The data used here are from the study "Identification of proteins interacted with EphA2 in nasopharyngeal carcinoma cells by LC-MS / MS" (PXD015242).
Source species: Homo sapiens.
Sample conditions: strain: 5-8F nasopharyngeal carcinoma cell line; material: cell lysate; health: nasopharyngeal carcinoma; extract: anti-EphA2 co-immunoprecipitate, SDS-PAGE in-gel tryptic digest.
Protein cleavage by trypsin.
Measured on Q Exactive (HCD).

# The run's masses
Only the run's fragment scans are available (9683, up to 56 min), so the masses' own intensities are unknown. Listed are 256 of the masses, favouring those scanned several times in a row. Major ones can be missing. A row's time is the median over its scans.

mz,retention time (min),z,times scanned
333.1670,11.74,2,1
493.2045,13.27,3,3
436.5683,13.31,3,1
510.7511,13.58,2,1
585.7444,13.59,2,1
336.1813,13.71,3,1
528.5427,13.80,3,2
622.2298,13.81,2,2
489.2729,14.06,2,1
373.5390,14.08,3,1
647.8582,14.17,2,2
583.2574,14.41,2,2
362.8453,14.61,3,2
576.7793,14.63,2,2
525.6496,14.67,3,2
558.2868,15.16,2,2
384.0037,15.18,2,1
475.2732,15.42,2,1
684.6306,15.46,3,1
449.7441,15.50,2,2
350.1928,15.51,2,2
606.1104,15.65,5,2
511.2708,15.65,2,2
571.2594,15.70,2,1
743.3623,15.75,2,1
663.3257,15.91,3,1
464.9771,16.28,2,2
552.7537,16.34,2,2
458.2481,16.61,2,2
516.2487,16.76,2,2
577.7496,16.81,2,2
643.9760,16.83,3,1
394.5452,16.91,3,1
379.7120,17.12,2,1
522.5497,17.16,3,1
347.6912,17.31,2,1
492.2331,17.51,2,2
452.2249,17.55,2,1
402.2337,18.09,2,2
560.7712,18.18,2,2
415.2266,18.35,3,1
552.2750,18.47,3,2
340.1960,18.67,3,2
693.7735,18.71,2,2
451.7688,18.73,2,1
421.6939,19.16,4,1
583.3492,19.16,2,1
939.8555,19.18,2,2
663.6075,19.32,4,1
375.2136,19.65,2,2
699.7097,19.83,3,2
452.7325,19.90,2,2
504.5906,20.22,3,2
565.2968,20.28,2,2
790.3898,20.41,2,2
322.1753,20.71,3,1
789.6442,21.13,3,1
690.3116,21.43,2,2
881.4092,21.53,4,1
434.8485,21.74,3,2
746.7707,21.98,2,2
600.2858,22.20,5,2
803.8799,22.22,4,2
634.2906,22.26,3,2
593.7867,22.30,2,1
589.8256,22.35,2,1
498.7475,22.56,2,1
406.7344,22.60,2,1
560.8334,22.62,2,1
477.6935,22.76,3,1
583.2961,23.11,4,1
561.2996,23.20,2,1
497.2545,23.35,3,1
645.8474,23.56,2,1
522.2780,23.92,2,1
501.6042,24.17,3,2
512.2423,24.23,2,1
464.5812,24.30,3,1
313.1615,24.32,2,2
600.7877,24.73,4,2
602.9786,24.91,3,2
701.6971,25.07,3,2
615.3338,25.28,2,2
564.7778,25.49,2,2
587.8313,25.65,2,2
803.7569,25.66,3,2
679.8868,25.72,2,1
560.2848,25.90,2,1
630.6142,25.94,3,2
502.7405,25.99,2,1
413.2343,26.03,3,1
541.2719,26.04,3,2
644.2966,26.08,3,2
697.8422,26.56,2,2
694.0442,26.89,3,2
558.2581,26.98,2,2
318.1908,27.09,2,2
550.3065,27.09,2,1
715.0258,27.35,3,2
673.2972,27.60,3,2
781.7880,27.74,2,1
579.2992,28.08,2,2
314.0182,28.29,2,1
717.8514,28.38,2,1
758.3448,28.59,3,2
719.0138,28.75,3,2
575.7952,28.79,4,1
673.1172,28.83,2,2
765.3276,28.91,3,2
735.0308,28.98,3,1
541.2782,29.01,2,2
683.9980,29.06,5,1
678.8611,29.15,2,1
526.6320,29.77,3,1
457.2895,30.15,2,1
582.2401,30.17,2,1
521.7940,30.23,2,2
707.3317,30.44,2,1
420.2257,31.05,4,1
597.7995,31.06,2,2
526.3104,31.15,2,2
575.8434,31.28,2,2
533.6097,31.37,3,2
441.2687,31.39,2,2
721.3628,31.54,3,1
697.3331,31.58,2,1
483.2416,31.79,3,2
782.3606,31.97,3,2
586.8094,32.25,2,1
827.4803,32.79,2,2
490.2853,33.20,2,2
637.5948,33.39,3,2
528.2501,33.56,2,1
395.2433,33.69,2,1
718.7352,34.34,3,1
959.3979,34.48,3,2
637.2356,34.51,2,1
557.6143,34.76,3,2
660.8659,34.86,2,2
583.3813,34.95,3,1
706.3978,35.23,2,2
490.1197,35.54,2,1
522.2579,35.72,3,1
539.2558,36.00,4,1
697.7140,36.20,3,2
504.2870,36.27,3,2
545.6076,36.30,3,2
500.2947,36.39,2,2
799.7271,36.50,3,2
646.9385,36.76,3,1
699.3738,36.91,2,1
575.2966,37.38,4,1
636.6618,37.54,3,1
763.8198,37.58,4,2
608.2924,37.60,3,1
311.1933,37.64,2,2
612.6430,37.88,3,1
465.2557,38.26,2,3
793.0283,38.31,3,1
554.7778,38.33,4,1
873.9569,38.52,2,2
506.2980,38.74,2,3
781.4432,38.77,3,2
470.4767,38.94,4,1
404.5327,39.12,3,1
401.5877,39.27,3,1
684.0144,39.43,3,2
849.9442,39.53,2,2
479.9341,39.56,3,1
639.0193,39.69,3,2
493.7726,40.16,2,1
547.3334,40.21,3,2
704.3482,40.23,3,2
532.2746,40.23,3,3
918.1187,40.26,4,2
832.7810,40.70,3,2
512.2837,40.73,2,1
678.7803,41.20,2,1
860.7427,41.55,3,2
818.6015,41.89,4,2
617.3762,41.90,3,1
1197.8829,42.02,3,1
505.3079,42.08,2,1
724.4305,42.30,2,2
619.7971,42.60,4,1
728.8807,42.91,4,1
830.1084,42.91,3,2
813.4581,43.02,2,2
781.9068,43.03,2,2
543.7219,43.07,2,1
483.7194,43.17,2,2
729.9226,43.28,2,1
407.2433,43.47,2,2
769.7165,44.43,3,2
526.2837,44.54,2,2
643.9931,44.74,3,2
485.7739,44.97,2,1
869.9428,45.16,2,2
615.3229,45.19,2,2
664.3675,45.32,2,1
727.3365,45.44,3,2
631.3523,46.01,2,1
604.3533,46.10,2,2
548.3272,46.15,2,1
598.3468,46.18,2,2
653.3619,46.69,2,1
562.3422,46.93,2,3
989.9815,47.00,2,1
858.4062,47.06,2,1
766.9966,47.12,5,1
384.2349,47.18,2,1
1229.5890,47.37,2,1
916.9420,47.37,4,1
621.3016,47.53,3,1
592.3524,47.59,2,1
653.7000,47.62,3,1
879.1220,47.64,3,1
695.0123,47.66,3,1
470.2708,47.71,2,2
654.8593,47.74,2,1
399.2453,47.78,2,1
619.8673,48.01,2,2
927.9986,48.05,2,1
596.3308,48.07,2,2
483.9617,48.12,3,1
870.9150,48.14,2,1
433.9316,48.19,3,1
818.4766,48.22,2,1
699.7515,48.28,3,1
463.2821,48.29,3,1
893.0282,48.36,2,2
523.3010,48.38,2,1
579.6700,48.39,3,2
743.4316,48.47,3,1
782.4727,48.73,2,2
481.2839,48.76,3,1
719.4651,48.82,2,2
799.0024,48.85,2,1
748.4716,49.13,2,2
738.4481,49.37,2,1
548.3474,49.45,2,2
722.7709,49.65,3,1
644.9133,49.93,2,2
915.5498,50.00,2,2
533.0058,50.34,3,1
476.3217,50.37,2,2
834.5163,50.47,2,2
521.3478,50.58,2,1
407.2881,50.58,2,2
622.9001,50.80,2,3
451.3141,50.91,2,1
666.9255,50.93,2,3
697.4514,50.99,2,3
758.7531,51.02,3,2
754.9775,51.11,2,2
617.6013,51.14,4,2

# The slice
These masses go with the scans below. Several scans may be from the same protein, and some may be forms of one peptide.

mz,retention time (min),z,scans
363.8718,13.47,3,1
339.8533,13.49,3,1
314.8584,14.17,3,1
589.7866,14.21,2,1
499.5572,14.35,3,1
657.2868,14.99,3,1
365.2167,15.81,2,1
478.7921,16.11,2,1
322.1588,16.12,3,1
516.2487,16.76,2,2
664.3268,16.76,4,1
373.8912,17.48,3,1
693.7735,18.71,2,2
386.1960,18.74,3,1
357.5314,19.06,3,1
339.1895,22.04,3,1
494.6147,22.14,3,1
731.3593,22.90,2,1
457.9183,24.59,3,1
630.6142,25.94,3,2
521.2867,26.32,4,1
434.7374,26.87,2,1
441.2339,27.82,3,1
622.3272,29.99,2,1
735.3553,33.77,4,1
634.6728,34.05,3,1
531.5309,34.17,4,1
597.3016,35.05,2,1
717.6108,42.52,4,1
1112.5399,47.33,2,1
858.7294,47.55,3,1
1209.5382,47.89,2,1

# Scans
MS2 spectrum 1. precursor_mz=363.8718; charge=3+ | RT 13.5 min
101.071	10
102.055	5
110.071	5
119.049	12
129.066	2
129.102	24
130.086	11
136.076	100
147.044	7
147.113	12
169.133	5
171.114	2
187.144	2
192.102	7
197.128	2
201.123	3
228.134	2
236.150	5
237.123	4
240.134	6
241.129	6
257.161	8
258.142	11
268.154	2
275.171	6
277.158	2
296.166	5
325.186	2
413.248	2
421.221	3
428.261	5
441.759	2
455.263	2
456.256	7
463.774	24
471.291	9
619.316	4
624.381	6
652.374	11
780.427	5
Best candidate: YTRPTPVQK, probability 0.99
Assigned peaks:
  136.076 imm(Y)
  129.102 y1-H2O
  463.774 y8²⁺
  147.113 y1
  258.142 y2-NH3
  130.086 y1-NH3
  101.071 imm(Q)
  471.291 y4
  257.161 y2-H2O
  456.256 int(TRPT)
  275.171 y2
  236.150 y4²⁺
  169.133 int(PV-CO)
  237.123 a2
  619.316 b5
  421.221 b3
  413.248 y7²⁺
  197.128 int(PV)
  228.134 int(VQ)
  455.263 y8-NH3²⁺
  325.186 int(PVQ)

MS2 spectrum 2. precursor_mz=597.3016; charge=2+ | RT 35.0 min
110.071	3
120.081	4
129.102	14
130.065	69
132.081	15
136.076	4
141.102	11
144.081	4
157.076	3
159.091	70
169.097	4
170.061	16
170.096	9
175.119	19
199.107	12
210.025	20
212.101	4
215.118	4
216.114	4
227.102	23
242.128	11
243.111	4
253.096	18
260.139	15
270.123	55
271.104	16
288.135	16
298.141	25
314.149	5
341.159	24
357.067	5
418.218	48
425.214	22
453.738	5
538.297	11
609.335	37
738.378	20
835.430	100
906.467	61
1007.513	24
Best candidate: WTAPEAISYR, probability 0.99
Assigned peaks:
  835.430 y7
  159.091 imm(W)
  906.467 y8
  270.123 b2-H2O
  418.218 y7²⁺
  609.335 y5
  298.141 int(APE)
  341.159 b3-H2O
  1007.513 y9
  227.102 int(PE)
  425.214 y3
  738.378 y6
  175.119 y1
  288.135 b2
  260.139 a2
  199.107 int(PE-CO)
  538.297 y4
  141.102 int(AP-CO)
  453.738 y8²⁺
  136.076 imm(Y)
  169.097 int(AP)

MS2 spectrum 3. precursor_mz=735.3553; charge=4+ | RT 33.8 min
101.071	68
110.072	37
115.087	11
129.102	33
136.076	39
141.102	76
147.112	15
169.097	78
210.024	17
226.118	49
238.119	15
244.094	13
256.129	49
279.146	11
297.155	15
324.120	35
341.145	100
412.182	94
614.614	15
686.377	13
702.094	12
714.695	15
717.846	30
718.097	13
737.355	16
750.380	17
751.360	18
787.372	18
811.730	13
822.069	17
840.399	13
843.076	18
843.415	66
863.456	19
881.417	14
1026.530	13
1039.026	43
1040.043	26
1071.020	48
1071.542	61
Best candidate: APQDPASMPC[+57.0215]TR[+14.0157]PPSAPHYLTAVGM[+15.9949]GAK, probability 0.35
Assigned peaks:
  341.145 int(PQD)
  412.182 b4
  169.097 b2
  141.102 a2
  101.071 imm(Q)
  256.129 int(PAS)
  136.076 imm(Y)
  110.072 imm(H)
  129.102 y1-H2O
  863.456 y9
  843.076 y24³⁺
  750.380 y8
  297.155 b3
  147.112 y1
  238.119 int(PAS-H2O)
  881.417 y25³⁺
  1026.530 y10
  686.377 y8-CH4SO
  279.146 b3-H2O

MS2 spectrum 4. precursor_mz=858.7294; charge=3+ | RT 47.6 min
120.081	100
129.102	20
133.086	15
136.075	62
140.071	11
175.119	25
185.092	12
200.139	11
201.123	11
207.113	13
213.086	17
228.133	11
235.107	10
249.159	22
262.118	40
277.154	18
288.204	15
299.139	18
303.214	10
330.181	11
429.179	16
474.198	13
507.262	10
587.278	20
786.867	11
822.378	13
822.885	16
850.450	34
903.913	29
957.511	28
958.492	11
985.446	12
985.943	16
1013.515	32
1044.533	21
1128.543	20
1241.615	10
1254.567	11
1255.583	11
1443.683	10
Best candidate: ETFNLYYAESDLDYGTNFQKR, probability 0.99
Assigned peaks:
  120.081 imm(F)
  136.075 imm(Y)
  262.118 int(FN)
  850.450 y7
  1013.515 y8
  903.913 y15²⁺
  175.119 y1
  249.159 int(LY-CO)
  587.278 b5-H2O
  1128.543 y9
  277.154 int(LY)
  213.086 b2-H2O
  985.943 y16²⁺ isotope
  822.885 y14²⁺ isotope
  822.378 y14²⁺
  474.198 b4-H2O
  207.113 int(YA-CO)
  985.446 y16²⁺
  786.867 y13²⁺
  200.139 int(NL-CO)
  228.133 int(NL)
  507.262 y8²⁺
  235.107 int(YA)
  1241.615 y10
  303.214 y2
  1443.683 y12

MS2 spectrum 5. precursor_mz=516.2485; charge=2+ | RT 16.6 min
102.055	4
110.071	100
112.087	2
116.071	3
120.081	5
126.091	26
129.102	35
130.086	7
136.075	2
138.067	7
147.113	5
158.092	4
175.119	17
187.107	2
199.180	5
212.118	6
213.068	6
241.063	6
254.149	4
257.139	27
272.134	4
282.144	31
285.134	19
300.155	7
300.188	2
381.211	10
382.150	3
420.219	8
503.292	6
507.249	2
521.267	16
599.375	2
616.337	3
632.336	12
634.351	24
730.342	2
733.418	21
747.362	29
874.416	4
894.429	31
Best candidate: HFDE[+14.0157]TVNR, probability 0.85
Assigned peaks:
  110.071 imm(H)
  894.429 y7
  747.362 y6
  257.139 a2
  285.134 b2
  175.119 y1
  632.336 y5
  120.081 imm(F)
  158.092 y1-NH3
  272.134 y2-NH3
  382.150 b3-H2O
  112.087 imm(R-NH3)
  730.342 y6-NH3

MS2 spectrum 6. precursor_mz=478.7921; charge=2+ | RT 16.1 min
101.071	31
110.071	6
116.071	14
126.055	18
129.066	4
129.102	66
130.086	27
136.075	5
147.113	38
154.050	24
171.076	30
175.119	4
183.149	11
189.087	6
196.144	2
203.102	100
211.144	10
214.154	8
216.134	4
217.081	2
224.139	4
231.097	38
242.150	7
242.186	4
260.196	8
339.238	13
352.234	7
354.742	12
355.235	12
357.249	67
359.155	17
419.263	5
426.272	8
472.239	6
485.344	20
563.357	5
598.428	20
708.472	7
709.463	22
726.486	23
Best candidate: SE[+14.0157]QLKPLK, probability 0.90
Assigned peaks:
  203.102 a2
  357.249 y3
  129.102 y1-H2O
  231.097 b2
  147.113 y1
  101.071 imm(Q)
  130.086 y1-NH3
  726.486 y6
  709.463 y6-NH3
  598.428 y5
  485.344 y4
  359.155 b3
  339.238 y3-H2O
  355.235 y6-NH3²⁺
  183.149 int(PL-CO)
  211.144 int(PL)
  214.154 int(QL-CO)
  260.196 y2
  426.272 y7-H2O²⁺
  242.150 int(QL)
  472.239 b4
  242.186 y2-H2O

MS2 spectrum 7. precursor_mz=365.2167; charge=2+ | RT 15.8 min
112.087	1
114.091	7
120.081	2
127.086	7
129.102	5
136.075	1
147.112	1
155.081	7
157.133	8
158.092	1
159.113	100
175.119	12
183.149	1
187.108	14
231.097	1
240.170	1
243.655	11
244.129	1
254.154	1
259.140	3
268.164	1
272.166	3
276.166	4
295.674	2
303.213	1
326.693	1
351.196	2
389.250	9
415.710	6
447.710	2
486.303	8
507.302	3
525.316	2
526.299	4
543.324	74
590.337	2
Best candidate: SVGPLTR, probability 0.99
Assigned peaks:
  159.113 a2
  543.324 y5
  187.108 b2
  175.119 y1
  243.655 y4²⁺
  389.250 y3
  486.303 y4
  127.086 int(GP-CO)
  155.081 int(GP)
  526.299 y5-NH3
  276.166 y2
  272.166 y5²⁺
  259.140 y2-NH3
  525.316 y5-H2O
  268.164 int(GPL)
  244.129 b3
  158.092 y1-NH3
  112.087 imm(R-NH3)

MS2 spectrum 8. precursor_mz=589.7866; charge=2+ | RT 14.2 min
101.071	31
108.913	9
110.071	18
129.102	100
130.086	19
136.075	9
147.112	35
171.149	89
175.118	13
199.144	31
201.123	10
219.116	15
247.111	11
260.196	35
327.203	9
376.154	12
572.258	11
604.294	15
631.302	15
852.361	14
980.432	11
Best candidate: VVQM[+15.9949]TNDDIK, probability 0.99
Assigned peaks:
  129.102 y1-H2O
  171.149 a2
  260.196 y2
  147.112 y1
  101.071 imm(Q)
  199.144 b2
  130.086 y1-NH3
  604.294 y5
  980.432 y8
  327.203 b3

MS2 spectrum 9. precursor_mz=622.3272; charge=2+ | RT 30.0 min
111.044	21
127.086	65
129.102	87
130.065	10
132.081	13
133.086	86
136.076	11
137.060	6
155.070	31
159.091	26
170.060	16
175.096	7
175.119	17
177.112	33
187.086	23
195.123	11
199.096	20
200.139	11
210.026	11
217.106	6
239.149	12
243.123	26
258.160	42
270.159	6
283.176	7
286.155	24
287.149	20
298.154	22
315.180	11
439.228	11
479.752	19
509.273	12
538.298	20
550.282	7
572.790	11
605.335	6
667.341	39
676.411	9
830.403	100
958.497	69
Best candidate: VWKYEVTYR, probability 0.99
Assigned peaks:
  830.403 y6
  958.497 y7
  258.160 a2
  667.341 y5
  159.091 imm(W)
  286.155 b2
  538.298 y4
  479.752 y7²⁺
  175.119 y1
  572.790 y8²⁺
  136.076 imm(Y)
  439.228 y3

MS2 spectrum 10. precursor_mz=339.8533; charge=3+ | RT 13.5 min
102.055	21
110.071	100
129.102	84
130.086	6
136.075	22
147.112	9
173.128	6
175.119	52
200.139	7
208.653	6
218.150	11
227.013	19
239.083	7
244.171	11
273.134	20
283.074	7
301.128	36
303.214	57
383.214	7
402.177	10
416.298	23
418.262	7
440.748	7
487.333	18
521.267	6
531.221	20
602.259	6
Best candidate: HYTEAIKR, probability 0.99
Assigned peaks:
  110.071 imm(H)
  303.214 y2
  175.119 y1
  301.128 b2
  416.298 y3
  136.075 imm(Y)
  102.055 imm(E)
  531.221 b4
  273.134 a2
  487.333 y4
  244.171 y4²⁺
  402.177 b3
  200.139 y3-NH3²⁺
  440.748 y7²⁺
  602.259 b5
  208.653 y3²⁺

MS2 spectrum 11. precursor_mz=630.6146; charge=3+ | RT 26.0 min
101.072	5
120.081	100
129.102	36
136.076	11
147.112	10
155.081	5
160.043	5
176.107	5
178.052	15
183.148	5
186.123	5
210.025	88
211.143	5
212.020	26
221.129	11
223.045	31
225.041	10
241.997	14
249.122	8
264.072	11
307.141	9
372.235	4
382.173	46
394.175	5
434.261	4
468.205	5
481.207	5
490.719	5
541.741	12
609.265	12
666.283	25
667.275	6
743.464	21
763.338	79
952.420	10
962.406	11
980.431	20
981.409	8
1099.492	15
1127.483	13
Best candidate: FTVRDC[+57.0215]NSFPGGASSC[+57.0215]K, probability 0.99
Assigned peaks:
  120.081 imm(F)
  763.338 y8
  382.173 y8²⁺
  129.102 y1-H2O
  666.283 y7
  980.431 b8
  1099.492 a9
  1127.483 b9
  609.265 y6
  221.129 a2
  962.406 b8-H2O
  147.112 y1
  307.141 y2
  249.122 b2
  490.719 b8²⁺
  155.081 int(PG)
  481.207 y4
  394.175 y3

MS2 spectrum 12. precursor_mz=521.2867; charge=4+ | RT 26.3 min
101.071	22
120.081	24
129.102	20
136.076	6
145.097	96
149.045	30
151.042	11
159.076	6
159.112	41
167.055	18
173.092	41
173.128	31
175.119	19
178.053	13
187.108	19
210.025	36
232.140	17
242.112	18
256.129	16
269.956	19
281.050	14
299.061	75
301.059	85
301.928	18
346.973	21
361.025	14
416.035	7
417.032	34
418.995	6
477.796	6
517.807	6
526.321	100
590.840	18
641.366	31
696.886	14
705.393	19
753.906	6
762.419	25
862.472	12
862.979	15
Best candidate: TASVSINQTEPPKVRLEGR, probability 0.99
Assigned peaks:
  526.321 y9²⁺
  145.097 a2
  159.112 int(SV-CO)
  173.092 b2
  641.366 y11²⁺
  762.419 y13²⁺
  101.071 imm(Q)
  175.119 y1
  705.393 y12²⁺
  187.108 int(SV)
  242.112 b3-H2O
  590.840 y10²⁺
  232.140 y2
  862.979 y15²⁺ isotope
  696.886 y12-NH3²⁺
  862.472 y15²⁺
  477.796 y8²⁺
  517.807 y9-NH3²⁺
  753.906 y13-NH3²⁺
  159.076 int(AS)

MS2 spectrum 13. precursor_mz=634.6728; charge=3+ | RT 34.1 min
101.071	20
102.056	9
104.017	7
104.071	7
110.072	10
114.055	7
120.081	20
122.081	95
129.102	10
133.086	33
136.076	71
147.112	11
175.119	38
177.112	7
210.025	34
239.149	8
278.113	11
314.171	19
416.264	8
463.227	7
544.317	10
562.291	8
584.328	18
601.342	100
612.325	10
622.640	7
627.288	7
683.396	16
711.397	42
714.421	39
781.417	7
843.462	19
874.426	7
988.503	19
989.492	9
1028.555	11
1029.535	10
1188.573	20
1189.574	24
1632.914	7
Best candidate: not identified

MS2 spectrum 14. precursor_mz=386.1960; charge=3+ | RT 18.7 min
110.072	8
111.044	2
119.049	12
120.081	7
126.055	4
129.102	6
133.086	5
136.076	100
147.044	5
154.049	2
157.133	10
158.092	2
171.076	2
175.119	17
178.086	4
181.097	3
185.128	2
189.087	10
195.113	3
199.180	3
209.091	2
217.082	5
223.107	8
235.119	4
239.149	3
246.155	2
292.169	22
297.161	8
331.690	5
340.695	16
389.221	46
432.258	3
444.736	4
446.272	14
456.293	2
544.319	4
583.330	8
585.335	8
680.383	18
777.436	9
Best candidate: YSEPPHGLTR, probability 0.99
Assigned peaks:
  136.076 imm(Y)
  389.221 y7²⁺
  292.169 y5²⁺
  680.383 y6
  175.119 y1
  340.695 y6²⁺
  446.272 y4
  189.087 int(SE-CO)
  777.436 y7
  583.330 y5
  110.072 imm(H)
  223.107 a2
  217.082 int(SE)
  331.690 y6-H2O²⁺
  444.736 y8-H2O²⁺
  235.119 int(PH)
  195.113 int(PP)
  158.092 y1-NH3

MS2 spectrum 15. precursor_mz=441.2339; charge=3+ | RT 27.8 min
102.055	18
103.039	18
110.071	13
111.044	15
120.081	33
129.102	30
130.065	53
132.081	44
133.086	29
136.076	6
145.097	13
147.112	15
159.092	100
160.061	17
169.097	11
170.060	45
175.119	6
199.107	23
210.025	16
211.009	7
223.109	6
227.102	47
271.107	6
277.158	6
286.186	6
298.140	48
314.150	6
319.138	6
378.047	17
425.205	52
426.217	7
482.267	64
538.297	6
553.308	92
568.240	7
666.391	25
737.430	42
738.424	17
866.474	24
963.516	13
Against scan 2, this peptide measures about 128.09 Da heavier. Moved by the same mass: scan 2's y3 to 553.308 (y4 here), y4 to 666.391 (y5 here), y5 to 737.430 (y6 here), y6 to 866.474 (y7 here), y7 to 963.516 (y8 here).
Best candidate: WTAPEAISYRK, probability 0.99
Assigned peaks:
  159.092 imm(W)
  553.308 y4
  482.267 y8²⁺
  298.140 int(APE)
  737.430 y6
  129.102 y1-H2O
  666.391 y5
  866.474 y7
  102.055 imm(E)
  147.112 y1
  963.516 y8
  286.186 y2-NH3
  136.076 imm(Y)
  277.158 y4²⁺

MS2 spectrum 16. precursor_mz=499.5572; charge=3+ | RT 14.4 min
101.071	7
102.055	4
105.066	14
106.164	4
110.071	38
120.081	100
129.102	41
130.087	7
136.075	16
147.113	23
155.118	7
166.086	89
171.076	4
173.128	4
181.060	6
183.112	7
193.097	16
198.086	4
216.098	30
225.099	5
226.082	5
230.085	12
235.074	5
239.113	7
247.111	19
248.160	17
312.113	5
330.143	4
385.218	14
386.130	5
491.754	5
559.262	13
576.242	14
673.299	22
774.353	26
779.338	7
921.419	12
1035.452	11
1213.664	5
Best candidate: VM[+15.9949]SQNFTNC[+71.0371]HTK, probability 0.90
Assigned peaks:
  120.081 imm(F)
  129.102 y1-H2O
  110.071 imm(H)
  216.098 int(SQ)
  774.353 y6
  147.113 y1
  673.299 y5
  247.111 b2
  248.160 y2
  385.218 y3
  576.242 b5
  559.262 y4
  921.419 y7
  1035.452 y8
  183.112 b2-CH4SO
  130.087 y1-NH3
  101.071 imm(Q)
  239.113 int(HT)
  312.113 int(C[+71.0371]H)
  235.074 int(M[+15.9949]S)
  198.086 int(SQ-H2O)

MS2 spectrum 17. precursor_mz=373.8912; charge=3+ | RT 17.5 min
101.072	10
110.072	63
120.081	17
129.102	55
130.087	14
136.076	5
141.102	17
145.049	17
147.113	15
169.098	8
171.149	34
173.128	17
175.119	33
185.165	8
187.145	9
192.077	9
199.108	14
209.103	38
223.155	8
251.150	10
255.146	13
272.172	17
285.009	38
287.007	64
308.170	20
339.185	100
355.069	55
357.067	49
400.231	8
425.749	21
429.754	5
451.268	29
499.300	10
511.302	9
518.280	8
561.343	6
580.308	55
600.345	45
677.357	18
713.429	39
Best candidate: VVAHLTVQPR, probability 0.99
Assigned peaks:
  110.072 imm(H)
  600.345 y5
  713.429 y6
  171.149 a2
  175.119 y1
  451.268 int(HLTV)
  425.749 y7²⁺
  308.170 int(VAH)
  272.172 y2
  255.146 y2-NH3
  101.072 imm(Q)
  499.300 y4
  400.231 y3

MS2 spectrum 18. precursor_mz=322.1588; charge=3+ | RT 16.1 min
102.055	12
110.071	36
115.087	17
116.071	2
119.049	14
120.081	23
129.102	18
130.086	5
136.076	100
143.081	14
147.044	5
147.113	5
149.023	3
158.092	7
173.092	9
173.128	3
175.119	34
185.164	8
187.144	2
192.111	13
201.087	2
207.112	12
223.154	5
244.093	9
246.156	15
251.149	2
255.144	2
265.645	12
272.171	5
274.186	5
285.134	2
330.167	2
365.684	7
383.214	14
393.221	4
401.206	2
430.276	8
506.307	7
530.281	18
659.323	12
Best candidate: YAAEFHAR, probability 0.99
Assigned peaks:
  136.076 imm(Y)
  110.071 imm(H)
  175.119 y1
  120.081 imm(F)
  530.281 y4
  115.087 int(AA-CO)
  246.156 y2
  143.081 int(AA)
  383.214 y3
  192.111 y3²⁺
  102.055 imm(E)
  207.112 a2
  659.323 y5
  265.645 y4²⁺
  173.092 int(AE-CO)
  158.092 y1-NH3
  365.684 y6²⁺
  401.206 y7²⁺
  201.087 int(AE)
  330.167 y5²⁺
  285.134 int(FH)

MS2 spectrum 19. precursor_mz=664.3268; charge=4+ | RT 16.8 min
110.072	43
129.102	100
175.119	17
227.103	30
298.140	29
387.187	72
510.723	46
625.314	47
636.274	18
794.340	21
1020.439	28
Best candidate: KENSGAAEKPVTIHATPEGTSE[+14.0157]AC[+57.0215]R, probability 0.35
Assigned peaks:
  510.723 y9²⁺
  110.072 imm(H)
  1020.439 y9
  794.340 y7
  636.274 y5
  175.119 y1

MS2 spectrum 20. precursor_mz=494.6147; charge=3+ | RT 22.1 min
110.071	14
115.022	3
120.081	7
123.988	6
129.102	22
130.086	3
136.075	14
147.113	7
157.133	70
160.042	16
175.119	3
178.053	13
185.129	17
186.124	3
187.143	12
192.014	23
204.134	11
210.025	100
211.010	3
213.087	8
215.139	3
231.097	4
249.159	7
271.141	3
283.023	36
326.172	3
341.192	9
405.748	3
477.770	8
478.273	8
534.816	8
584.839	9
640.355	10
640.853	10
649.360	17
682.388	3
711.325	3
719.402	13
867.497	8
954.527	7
Best candidate: AIETLSGKVELHGK, probability 0.99
Assigned peaks:
  157.133 a2
  129.102 y1-H2O
  649.360 y12²⁺
  185.129 b2
  110.071 imm(H)
  204.134 y2
  640.853 y12-NH3²⁺
  640.355 y12-H2O²⁺
  584.839 y11²⁺
  341.192 y3
  478.273 y9²⁺ isotope
  477.770 y9²⁺
  867.497 y8
  147.113 y1
  954.527 y9
  682.388 y6
  130.086 y1-NH3
  186.124 y2-H2O
  405.748 y7²⁺

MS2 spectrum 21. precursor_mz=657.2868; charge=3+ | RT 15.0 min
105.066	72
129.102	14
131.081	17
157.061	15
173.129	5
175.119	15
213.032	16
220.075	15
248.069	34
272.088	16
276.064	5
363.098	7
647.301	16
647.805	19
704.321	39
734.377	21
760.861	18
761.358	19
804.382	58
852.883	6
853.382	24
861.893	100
Best candidate: SC[+57.0215]DSLNNRC[+57.0215]EGSSVQTR, probability 0.90
Assigned peaks:
  861.893 y15²⁺
  804.382 y14²⁺
  704.321 y12²⁺
  248.069 b2
  853.382 y15-NH3²⁺
  734.377 y7
  647.805 y11²⁺ isotope
  761.358 y13²⁺ isotope
  760.861 y13²⁺
  647.301 y11²⁺
  220.075 a2
  175.119 y1
  363.098 b3
  852.883 y15-H2O²⁺
  276.064 int(C[+57.0215]D)

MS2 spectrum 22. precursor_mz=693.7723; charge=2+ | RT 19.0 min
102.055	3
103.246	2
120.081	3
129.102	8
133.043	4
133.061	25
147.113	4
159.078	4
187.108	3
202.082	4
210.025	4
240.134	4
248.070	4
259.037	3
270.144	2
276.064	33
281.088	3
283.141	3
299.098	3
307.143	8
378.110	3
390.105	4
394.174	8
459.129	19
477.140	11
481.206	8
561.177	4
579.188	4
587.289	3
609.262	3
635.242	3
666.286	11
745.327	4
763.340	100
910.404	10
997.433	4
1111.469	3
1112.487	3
Relative to scan 11, this peptide measures about 503.29 Da lighter. Shared peaks include scan 11's y1, y2, y3, y4, y6, y7 and y8. Shifted by that mass: that scan's b8 to 477.140 (b4 here).
Best candidate: DC[+57.0215]NSFPGGASSC[+57.0215]K, probability 0.99
Assigned peaks:
  763.340 y8
  276.064 b2
  459.129 b4-H2O
  666.286 y7
  477.140 b4
  910.404 y9
  307.143 y2
  394.174 y3
  481.206 y4
  129.102 y1-H2O
  202.082 int(NS)
  745.327 y8-H2O
  248.070 a2
  390.105 b3
  159.078 int(AS)
  997.433 y10
  133.043 imm(C(cam))
  147.113 y1
  609.262 y6
  120.081 imm(F)
  283.141 int(PGGA)
  1111.469 y11

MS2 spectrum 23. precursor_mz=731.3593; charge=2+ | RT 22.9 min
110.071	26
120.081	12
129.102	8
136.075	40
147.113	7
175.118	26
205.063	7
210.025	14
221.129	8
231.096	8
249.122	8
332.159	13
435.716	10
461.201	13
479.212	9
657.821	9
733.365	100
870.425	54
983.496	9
Best candidate: FTTEIHPSC[+71.0371]VTR, probability 0.70
Assigned peaks:
  733.365 y6
  870.425 y7
  175.118 y1
  110.071 imm(H)
  332.159 b3-H2O
  461.201 b4-H2O
  120.081 imm(F)
  435.716 y7²⁺
  983.496 y8
  657.821 y11²⁺
  479.212 b4
  231.096 int(TE)
  249.122 b2
  221.129 a2

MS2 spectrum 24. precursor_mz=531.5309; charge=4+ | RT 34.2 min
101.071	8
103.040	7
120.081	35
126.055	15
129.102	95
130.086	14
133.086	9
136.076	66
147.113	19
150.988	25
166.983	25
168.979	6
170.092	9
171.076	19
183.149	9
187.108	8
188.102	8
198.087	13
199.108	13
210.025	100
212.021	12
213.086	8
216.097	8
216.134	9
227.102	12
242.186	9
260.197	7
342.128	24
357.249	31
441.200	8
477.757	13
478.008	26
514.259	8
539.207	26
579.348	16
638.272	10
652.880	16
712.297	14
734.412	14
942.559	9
Relative to scan 6, the neutral mass is about 1166.52 Da heavier. Shared peaks include scan 6's y1, y2 and y3.
Best candidate: QSPEDVYFSKSEQLKPLK, probability 0.90
Assigned peaks:
  129.102 y1-H2O
  136.076 imm(Y)
  120.081 imm(F)
  357.249 y3
  539.207 b5-H2O
  478.008 y16⁴⁺ isotope
  342.128 int(PED)
  147.113 y1
  579.348 y10²⁺
  652.880 y11²⁺
  130.086 y1-NH3
  734.412 y12²⁺
  477.757 y16⁴⁺
  198.087 b2-H2O
  638.272 b6-H2O
  942.559 y8
  242.186 y2-H2O
  441.200 int(PEDV)
  216.097 b2
  101.071 a1
  188.102 a2
  260.197 y2

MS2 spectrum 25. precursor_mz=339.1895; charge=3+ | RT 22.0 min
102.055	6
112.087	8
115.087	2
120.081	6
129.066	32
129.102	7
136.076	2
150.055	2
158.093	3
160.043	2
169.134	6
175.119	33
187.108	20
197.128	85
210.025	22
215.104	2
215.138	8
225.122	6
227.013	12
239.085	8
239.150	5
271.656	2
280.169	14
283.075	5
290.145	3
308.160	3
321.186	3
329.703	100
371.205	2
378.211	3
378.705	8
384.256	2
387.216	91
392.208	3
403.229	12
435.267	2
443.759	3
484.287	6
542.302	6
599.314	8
Best candidate: EIDVRIDR, probability 0.50; alternatively EIDVRLDR, probability 0.50
I/L variants: identical fragment masses.
Assigned peaks (first sequence):
  329.703 y5²⁺
  387.216 y6²⁺
  175.119 y1
  187.108 int(DV-CO)
  280.169 y4²⁺
  403.229 y3
  112.087 imm(R-NH3)
  378.705 y6-NH3²⁺
  215.138 a2
  542.302 y4-NH3
  484.287 int(IDVR)
  102.055 a1
  225.122 b2-H2O
  378.211 y6-H2O²⁺
  290.145 y2
  158.093 y1-NH3
  321.186 y5-NH3²⁺
  443.759 y7²⁺
  371.205 int(DVR)
  271.656 y4-NH3²⁺
  215.104 int(DV)

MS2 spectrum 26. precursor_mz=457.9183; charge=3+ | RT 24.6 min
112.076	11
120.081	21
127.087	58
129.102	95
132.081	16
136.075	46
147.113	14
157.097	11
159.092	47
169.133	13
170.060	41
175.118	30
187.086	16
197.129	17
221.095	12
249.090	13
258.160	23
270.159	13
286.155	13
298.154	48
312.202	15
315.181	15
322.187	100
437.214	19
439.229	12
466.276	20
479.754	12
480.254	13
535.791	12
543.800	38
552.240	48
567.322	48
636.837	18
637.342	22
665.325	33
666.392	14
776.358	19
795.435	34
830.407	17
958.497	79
Relative to scan 9, this peptide measures about 128.09 Da heavier. The peaks in common include that scan's b2. Shifted by that mass, divided by the ion's charge: scan 9's y3 to 567.322 (y4 here), y4 to 666.392 (y5 here), y5 to 795.435 (y6 here), y6 to 958.497 (y7 here), y7²⁺ to 543.800 (y8²⁺ here).
Best candidate: VWKYEVTYRK, probability 0.99
Assigned peaks:
  129.102 y1-H2O
  958.497 y7
  567.322 y4
  159.092 imm(W)
  136.075 imm(Y)
  543.800 y8²⁺
  795.435 y6
  258.160 a2
  637.342 y9²⁺ isotope
  466.276 y3
  636.837 y9²⁺
  147.113 y1
  666.392 y5
  286.155 b2
  480.254 y7²⁺ isotope
  479.754 y7²⁺

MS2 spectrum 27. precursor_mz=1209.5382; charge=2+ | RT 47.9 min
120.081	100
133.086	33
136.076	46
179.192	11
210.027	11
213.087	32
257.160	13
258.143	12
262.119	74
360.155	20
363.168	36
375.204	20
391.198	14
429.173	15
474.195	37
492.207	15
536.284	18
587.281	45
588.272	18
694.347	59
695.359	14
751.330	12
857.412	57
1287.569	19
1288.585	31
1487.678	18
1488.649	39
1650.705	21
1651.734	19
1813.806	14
Against scan 4, the neutral mass is about 156.10 Da lighter. Moved by the same mass: scan 4's y7 to 694.347 (y6 here), y8 to 857.412 (y7 here), y12 to 1287.569 (y11 here).
Best candidate: ETFNLYYAESDLDYGTNFQK, probability 0.90
Assigned peaks:
  120.081 imm(F)
  262.119 int(FN)
  694.347 y6
  857.412 y7
  136.076 imm(Y)
  587.281 b5-H2O
  474.195 b4-H2O
  363.168 int(TFN)
  213.087 b2-H2O
  1650.705 y14
  375.204 int(FNL)
  360.155 b3-H2O
  1287.569 y11
  1487.678 y13
  588.272 b5-NH3
  536.284 y4
  492.207 b4
  1813.806 y15
  391.198 int(NLY)
  257.160 y2-H2O
  258.143 y2-NH3
  751.330 b6-NH3

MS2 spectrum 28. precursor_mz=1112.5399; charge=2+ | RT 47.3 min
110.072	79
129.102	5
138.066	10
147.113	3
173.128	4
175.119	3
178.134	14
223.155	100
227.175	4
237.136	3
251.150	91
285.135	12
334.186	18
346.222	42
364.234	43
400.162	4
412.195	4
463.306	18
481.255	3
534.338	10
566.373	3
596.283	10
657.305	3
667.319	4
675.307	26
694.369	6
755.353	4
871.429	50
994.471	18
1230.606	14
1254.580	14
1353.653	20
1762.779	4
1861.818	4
Best candidate: HIIVAC[+57.0215]EGNPYVPVHFDASV, probability 0.90
Assigned peaks:
  223.155 a2
  251.150 b2
  110.072 imm(H)
  871.429 y8
  364.234 b3
  346.222 b3-H2O
  675.307 y6
  1353.653 b12
  463.306 b4
  334.186 int(PVH)
  994.471 b9
  1230.606 y11
  1254.580 b11
  285.135 int(HF)
  534.338 b5
  596.283 int(PVHFD)
  694.369 b6
  667.319 int(PVHFDA)
  400.162 int(HFD)
  227.175 int(II)
  481.255 int(PVHF)
  237.136 int(VH)

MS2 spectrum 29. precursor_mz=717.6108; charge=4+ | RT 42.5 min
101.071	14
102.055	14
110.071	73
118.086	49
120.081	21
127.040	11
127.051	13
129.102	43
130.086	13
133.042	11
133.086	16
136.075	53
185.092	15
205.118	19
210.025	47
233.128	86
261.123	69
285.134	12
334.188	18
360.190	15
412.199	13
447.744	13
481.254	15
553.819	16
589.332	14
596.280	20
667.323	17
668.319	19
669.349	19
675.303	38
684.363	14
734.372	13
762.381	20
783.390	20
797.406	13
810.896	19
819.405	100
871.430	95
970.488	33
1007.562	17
Compared with scan 28, this peptide measures about 643.35 Da heavier. The peaks in common include that scan's y6 and y8. Shifted by that mass: scan 28's b3 to 1007.562 (b9 here).
Best candidate: TTQANKHIIVAC[+57.0215]EGNPYVPVHFDASV, probability 0.90
Assigned peaks:
  819.405 b15²⁺
  871.430 y8
  233.128 int(PY-CO)
  110.071 imm(H)
  261.123 int(PY)
  136.075 imm(Y)
  118.086 y1
  675.303 y6
  970.488 y9
  120.081 imm(F)
  762.381 b14²⁺
  596.280 int(PVHFD)
  669.349 b12²⁺
  205.118 y2
  810.896 b15-NH3²⁺
  334.188 int(PVH)
  1007.562 b9
  553.819 b10²⁺
  360.190 int(PYV)
  481.254 int(PVHF)
  185.092 b2-H2O
  102.055 imm(E)
  101.071 imm(Q)
  589.332 b11²⁺
  447.744 b8²⁺
  285.134 int(HF)
  133.042 imm(C(cam))

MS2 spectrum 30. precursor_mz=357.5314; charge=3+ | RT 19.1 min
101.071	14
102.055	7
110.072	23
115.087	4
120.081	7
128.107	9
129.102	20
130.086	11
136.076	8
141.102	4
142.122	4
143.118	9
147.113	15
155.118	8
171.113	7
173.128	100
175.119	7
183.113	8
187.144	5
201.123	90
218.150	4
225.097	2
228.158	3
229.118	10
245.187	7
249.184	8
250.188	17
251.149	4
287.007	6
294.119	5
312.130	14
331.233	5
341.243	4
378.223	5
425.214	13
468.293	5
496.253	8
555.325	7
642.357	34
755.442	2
Best candidate: TVDLSSHLAK, probability 0.99
Assigned peaks:
  173.128 a2
  201.123 b2
  642.357 y6
  110.072 imm(H)
  129.102 y1-H2O
  147.113 y1
  312.130 int(SSH)
  425.214 int(LSSH)
  130.086 y1-NH3
  229.118 int(DL)
  183.113 b2-H2O
  555.325 y5
  294.119 int(SSH-H2O)
  378.223 y7²⁺
  331.233 y3
  468.293 y4
  251.149 int(HL)
  218.150 y2
  755.442 y7
  225.097 int(SH)

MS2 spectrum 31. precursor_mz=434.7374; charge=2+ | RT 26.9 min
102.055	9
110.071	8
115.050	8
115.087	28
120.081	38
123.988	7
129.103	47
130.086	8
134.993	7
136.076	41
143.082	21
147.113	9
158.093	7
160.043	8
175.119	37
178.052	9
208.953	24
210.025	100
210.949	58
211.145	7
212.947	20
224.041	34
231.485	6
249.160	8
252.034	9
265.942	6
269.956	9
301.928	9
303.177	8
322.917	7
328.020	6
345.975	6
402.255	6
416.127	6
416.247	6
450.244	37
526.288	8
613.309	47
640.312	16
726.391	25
Best candidate: AALYFQR, probability 0.99
Assigned peaks:
  613.309 y4
  136.076 imm(Y)
  120.081 imm(F)
  175.119 y1
  450.244 y3
  115.087 a2
  726.391 y5
  143.082 b2
  303.177 y2
  158.093 y1-NH3

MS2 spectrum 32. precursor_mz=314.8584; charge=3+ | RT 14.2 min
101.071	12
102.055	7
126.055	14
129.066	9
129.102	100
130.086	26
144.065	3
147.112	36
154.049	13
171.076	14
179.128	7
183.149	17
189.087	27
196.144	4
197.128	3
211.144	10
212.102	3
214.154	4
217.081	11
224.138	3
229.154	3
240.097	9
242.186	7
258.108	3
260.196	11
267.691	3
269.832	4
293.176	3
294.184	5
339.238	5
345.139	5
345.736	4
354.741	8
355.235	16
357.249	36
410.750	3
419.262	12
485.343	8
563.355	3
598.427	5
Against scan 6, this peptide measures about 14.02 Da lighter. Shared peaks include scan 6's y1, y2, y3, y4 and y5. Shifted by that mass: that scan's b2 to 217.081, b3 to 345.139.
Best candidate: SEQLKPLK, probability 0.99
Assigned peaks:
  129.102 y1-H2O
  147.112 y1
  357.249 y3
  189.087 a2
  130.086 y1-NH3
  183.149 int(PL-CO)
  355.235 y6-NH3²⁺
  101.071 imm(Q)
  419.262 y7-H2O²⁺
  217.081 b2
  260.196 y2
  211.144 int(PL)
  240.097 int(EQ-H2O)
  485.343 y4
  242.186 y2-H2O
  102.055 imm(E)
  179.128 y3²⁺
  345.139 b3
  598.427 y5
  339.238 y3-H2O
  258.108 int(EQ)

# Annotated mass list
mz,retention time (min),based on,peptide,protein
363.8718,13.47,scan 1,YTRPTPVQK,DDX3X (or a close relative)
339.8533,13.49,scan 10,HYTEAIKR,STIP1
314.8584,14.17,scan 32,SEQLKPLK,EPHA2
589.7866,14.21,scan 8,VVQM[+15.9949]TNDDIK,EPHA2
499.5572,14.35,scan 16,VM[+15.9949]SQNFTNC[+71.0371]HTK,G3BP1
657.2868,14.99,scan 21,SC[+57.0215]DSLNNRC[+57.0215]EGSSVQTR,THBS1
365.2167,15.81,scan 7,SVGPLTR,EPHA2
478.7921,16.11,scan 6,SE[+14.0157]QLKPLK,EPHA2
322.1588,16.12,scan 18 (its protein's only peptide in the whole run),YAAEFHAR,TOE1 (rests on one peptide)
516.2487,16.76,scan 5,HFDE[+14.0157]TVNR,RPN1
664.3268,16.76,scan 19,KENSGAAEKPVTIHATPEGTSE[+14.0157]AC[+57.0215]R (only a guess),"IGF2BP2, if the peptide is right"
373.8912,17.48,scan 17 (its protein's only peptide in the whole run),VVAHLTVQPR,PXDN (rests on one peptide)
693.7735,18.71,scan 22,DC[+57.0215]NSFPGGASSC[+57.0215]K,EPHA2
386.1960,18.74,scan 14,YSEPPHGLTR,EPHA2
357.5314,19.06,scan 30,TVDLSSHLAK,RPN1
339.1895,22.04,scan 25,EIDVRIDR (I or L uncertain),HNRNPM (or a close relative)
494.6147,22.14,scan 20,AIETLSGKVELHGK,IGF2BP2
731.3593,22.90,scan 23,FTTEIHPSC[+71.0371]VTR (uncertain),"EPHA2, if the peptide is right"
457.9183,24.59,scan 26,VWKYEVTYRK,EPHA2
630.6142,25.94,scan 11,FTVRDC[+57.0215]NSFPGGASSC[+57.0215]K,EPHA2
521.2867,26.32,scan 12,TASVSINQTEPPKVRLEGR,EPHA2
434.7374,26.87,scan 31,AALYFQR,CDC23
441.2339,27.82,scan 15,WTAPEAISYRK,EPHA2
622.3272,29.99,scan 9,VWKYEVTYR,EPHA2
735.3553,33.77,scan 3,APQDPASMPC[+57.0215]TR[+14.0157]PPSAPHYLTAVGM[+15.9949]GAK (only a guess),"EPHA2, if the peptide is right"
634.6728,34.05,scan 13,unassigned,-
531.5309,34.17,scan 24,QSPEDVYFSKSEQLKPLK,EPHA2
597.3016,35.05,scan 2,WTAPEAISYR,EPHA2
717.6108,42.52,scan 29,TTQANKHIIVAC[+57.0215]EGNPYVPVHFDASV,"RNASE1 of Bos taurus, a contaminant"
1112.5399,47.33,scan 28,HIIVAC[+57.0215]EGNPYVPVHFDASV,"RNASE1 of Bos taurus, a contaminant"
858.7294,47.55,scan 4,ETFNLYYAESDLDYGTNFQKR,EPHA2
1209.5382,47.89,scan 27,ETFNLYYAESDLDYGTNFQK,EPHA2

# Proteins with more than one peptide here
- Scans 2, 4, 6, 7, 8, 9, 11, 12, 14, 15, 22, 24, 26, 27 and 32: 14 peptides of Ephrin type-A receptor 2 (EPHA2, P29317). These scans cover residues 100-137, 169-175, 385-394, 429-447, 466-475, 569-586, 783-793 and 936-945 of its 976 residues. Scans 3 and 23 may belong here too.
- Scans 5 and 30: 2 peptides of Dolichyl-diphosphooligosaccharide--protein glycosyltransferase subunit 1 (RPN1, P04843). These scans cover residues 39-48 and 495-502 of its 607 residues.
- Scans 28 and 29: 2 peptides of Ribonuclease pancreatic (RNASE1, P61823, Bos taurus), a common contaminant. These scans cover residues 125-150 of its 150 residues.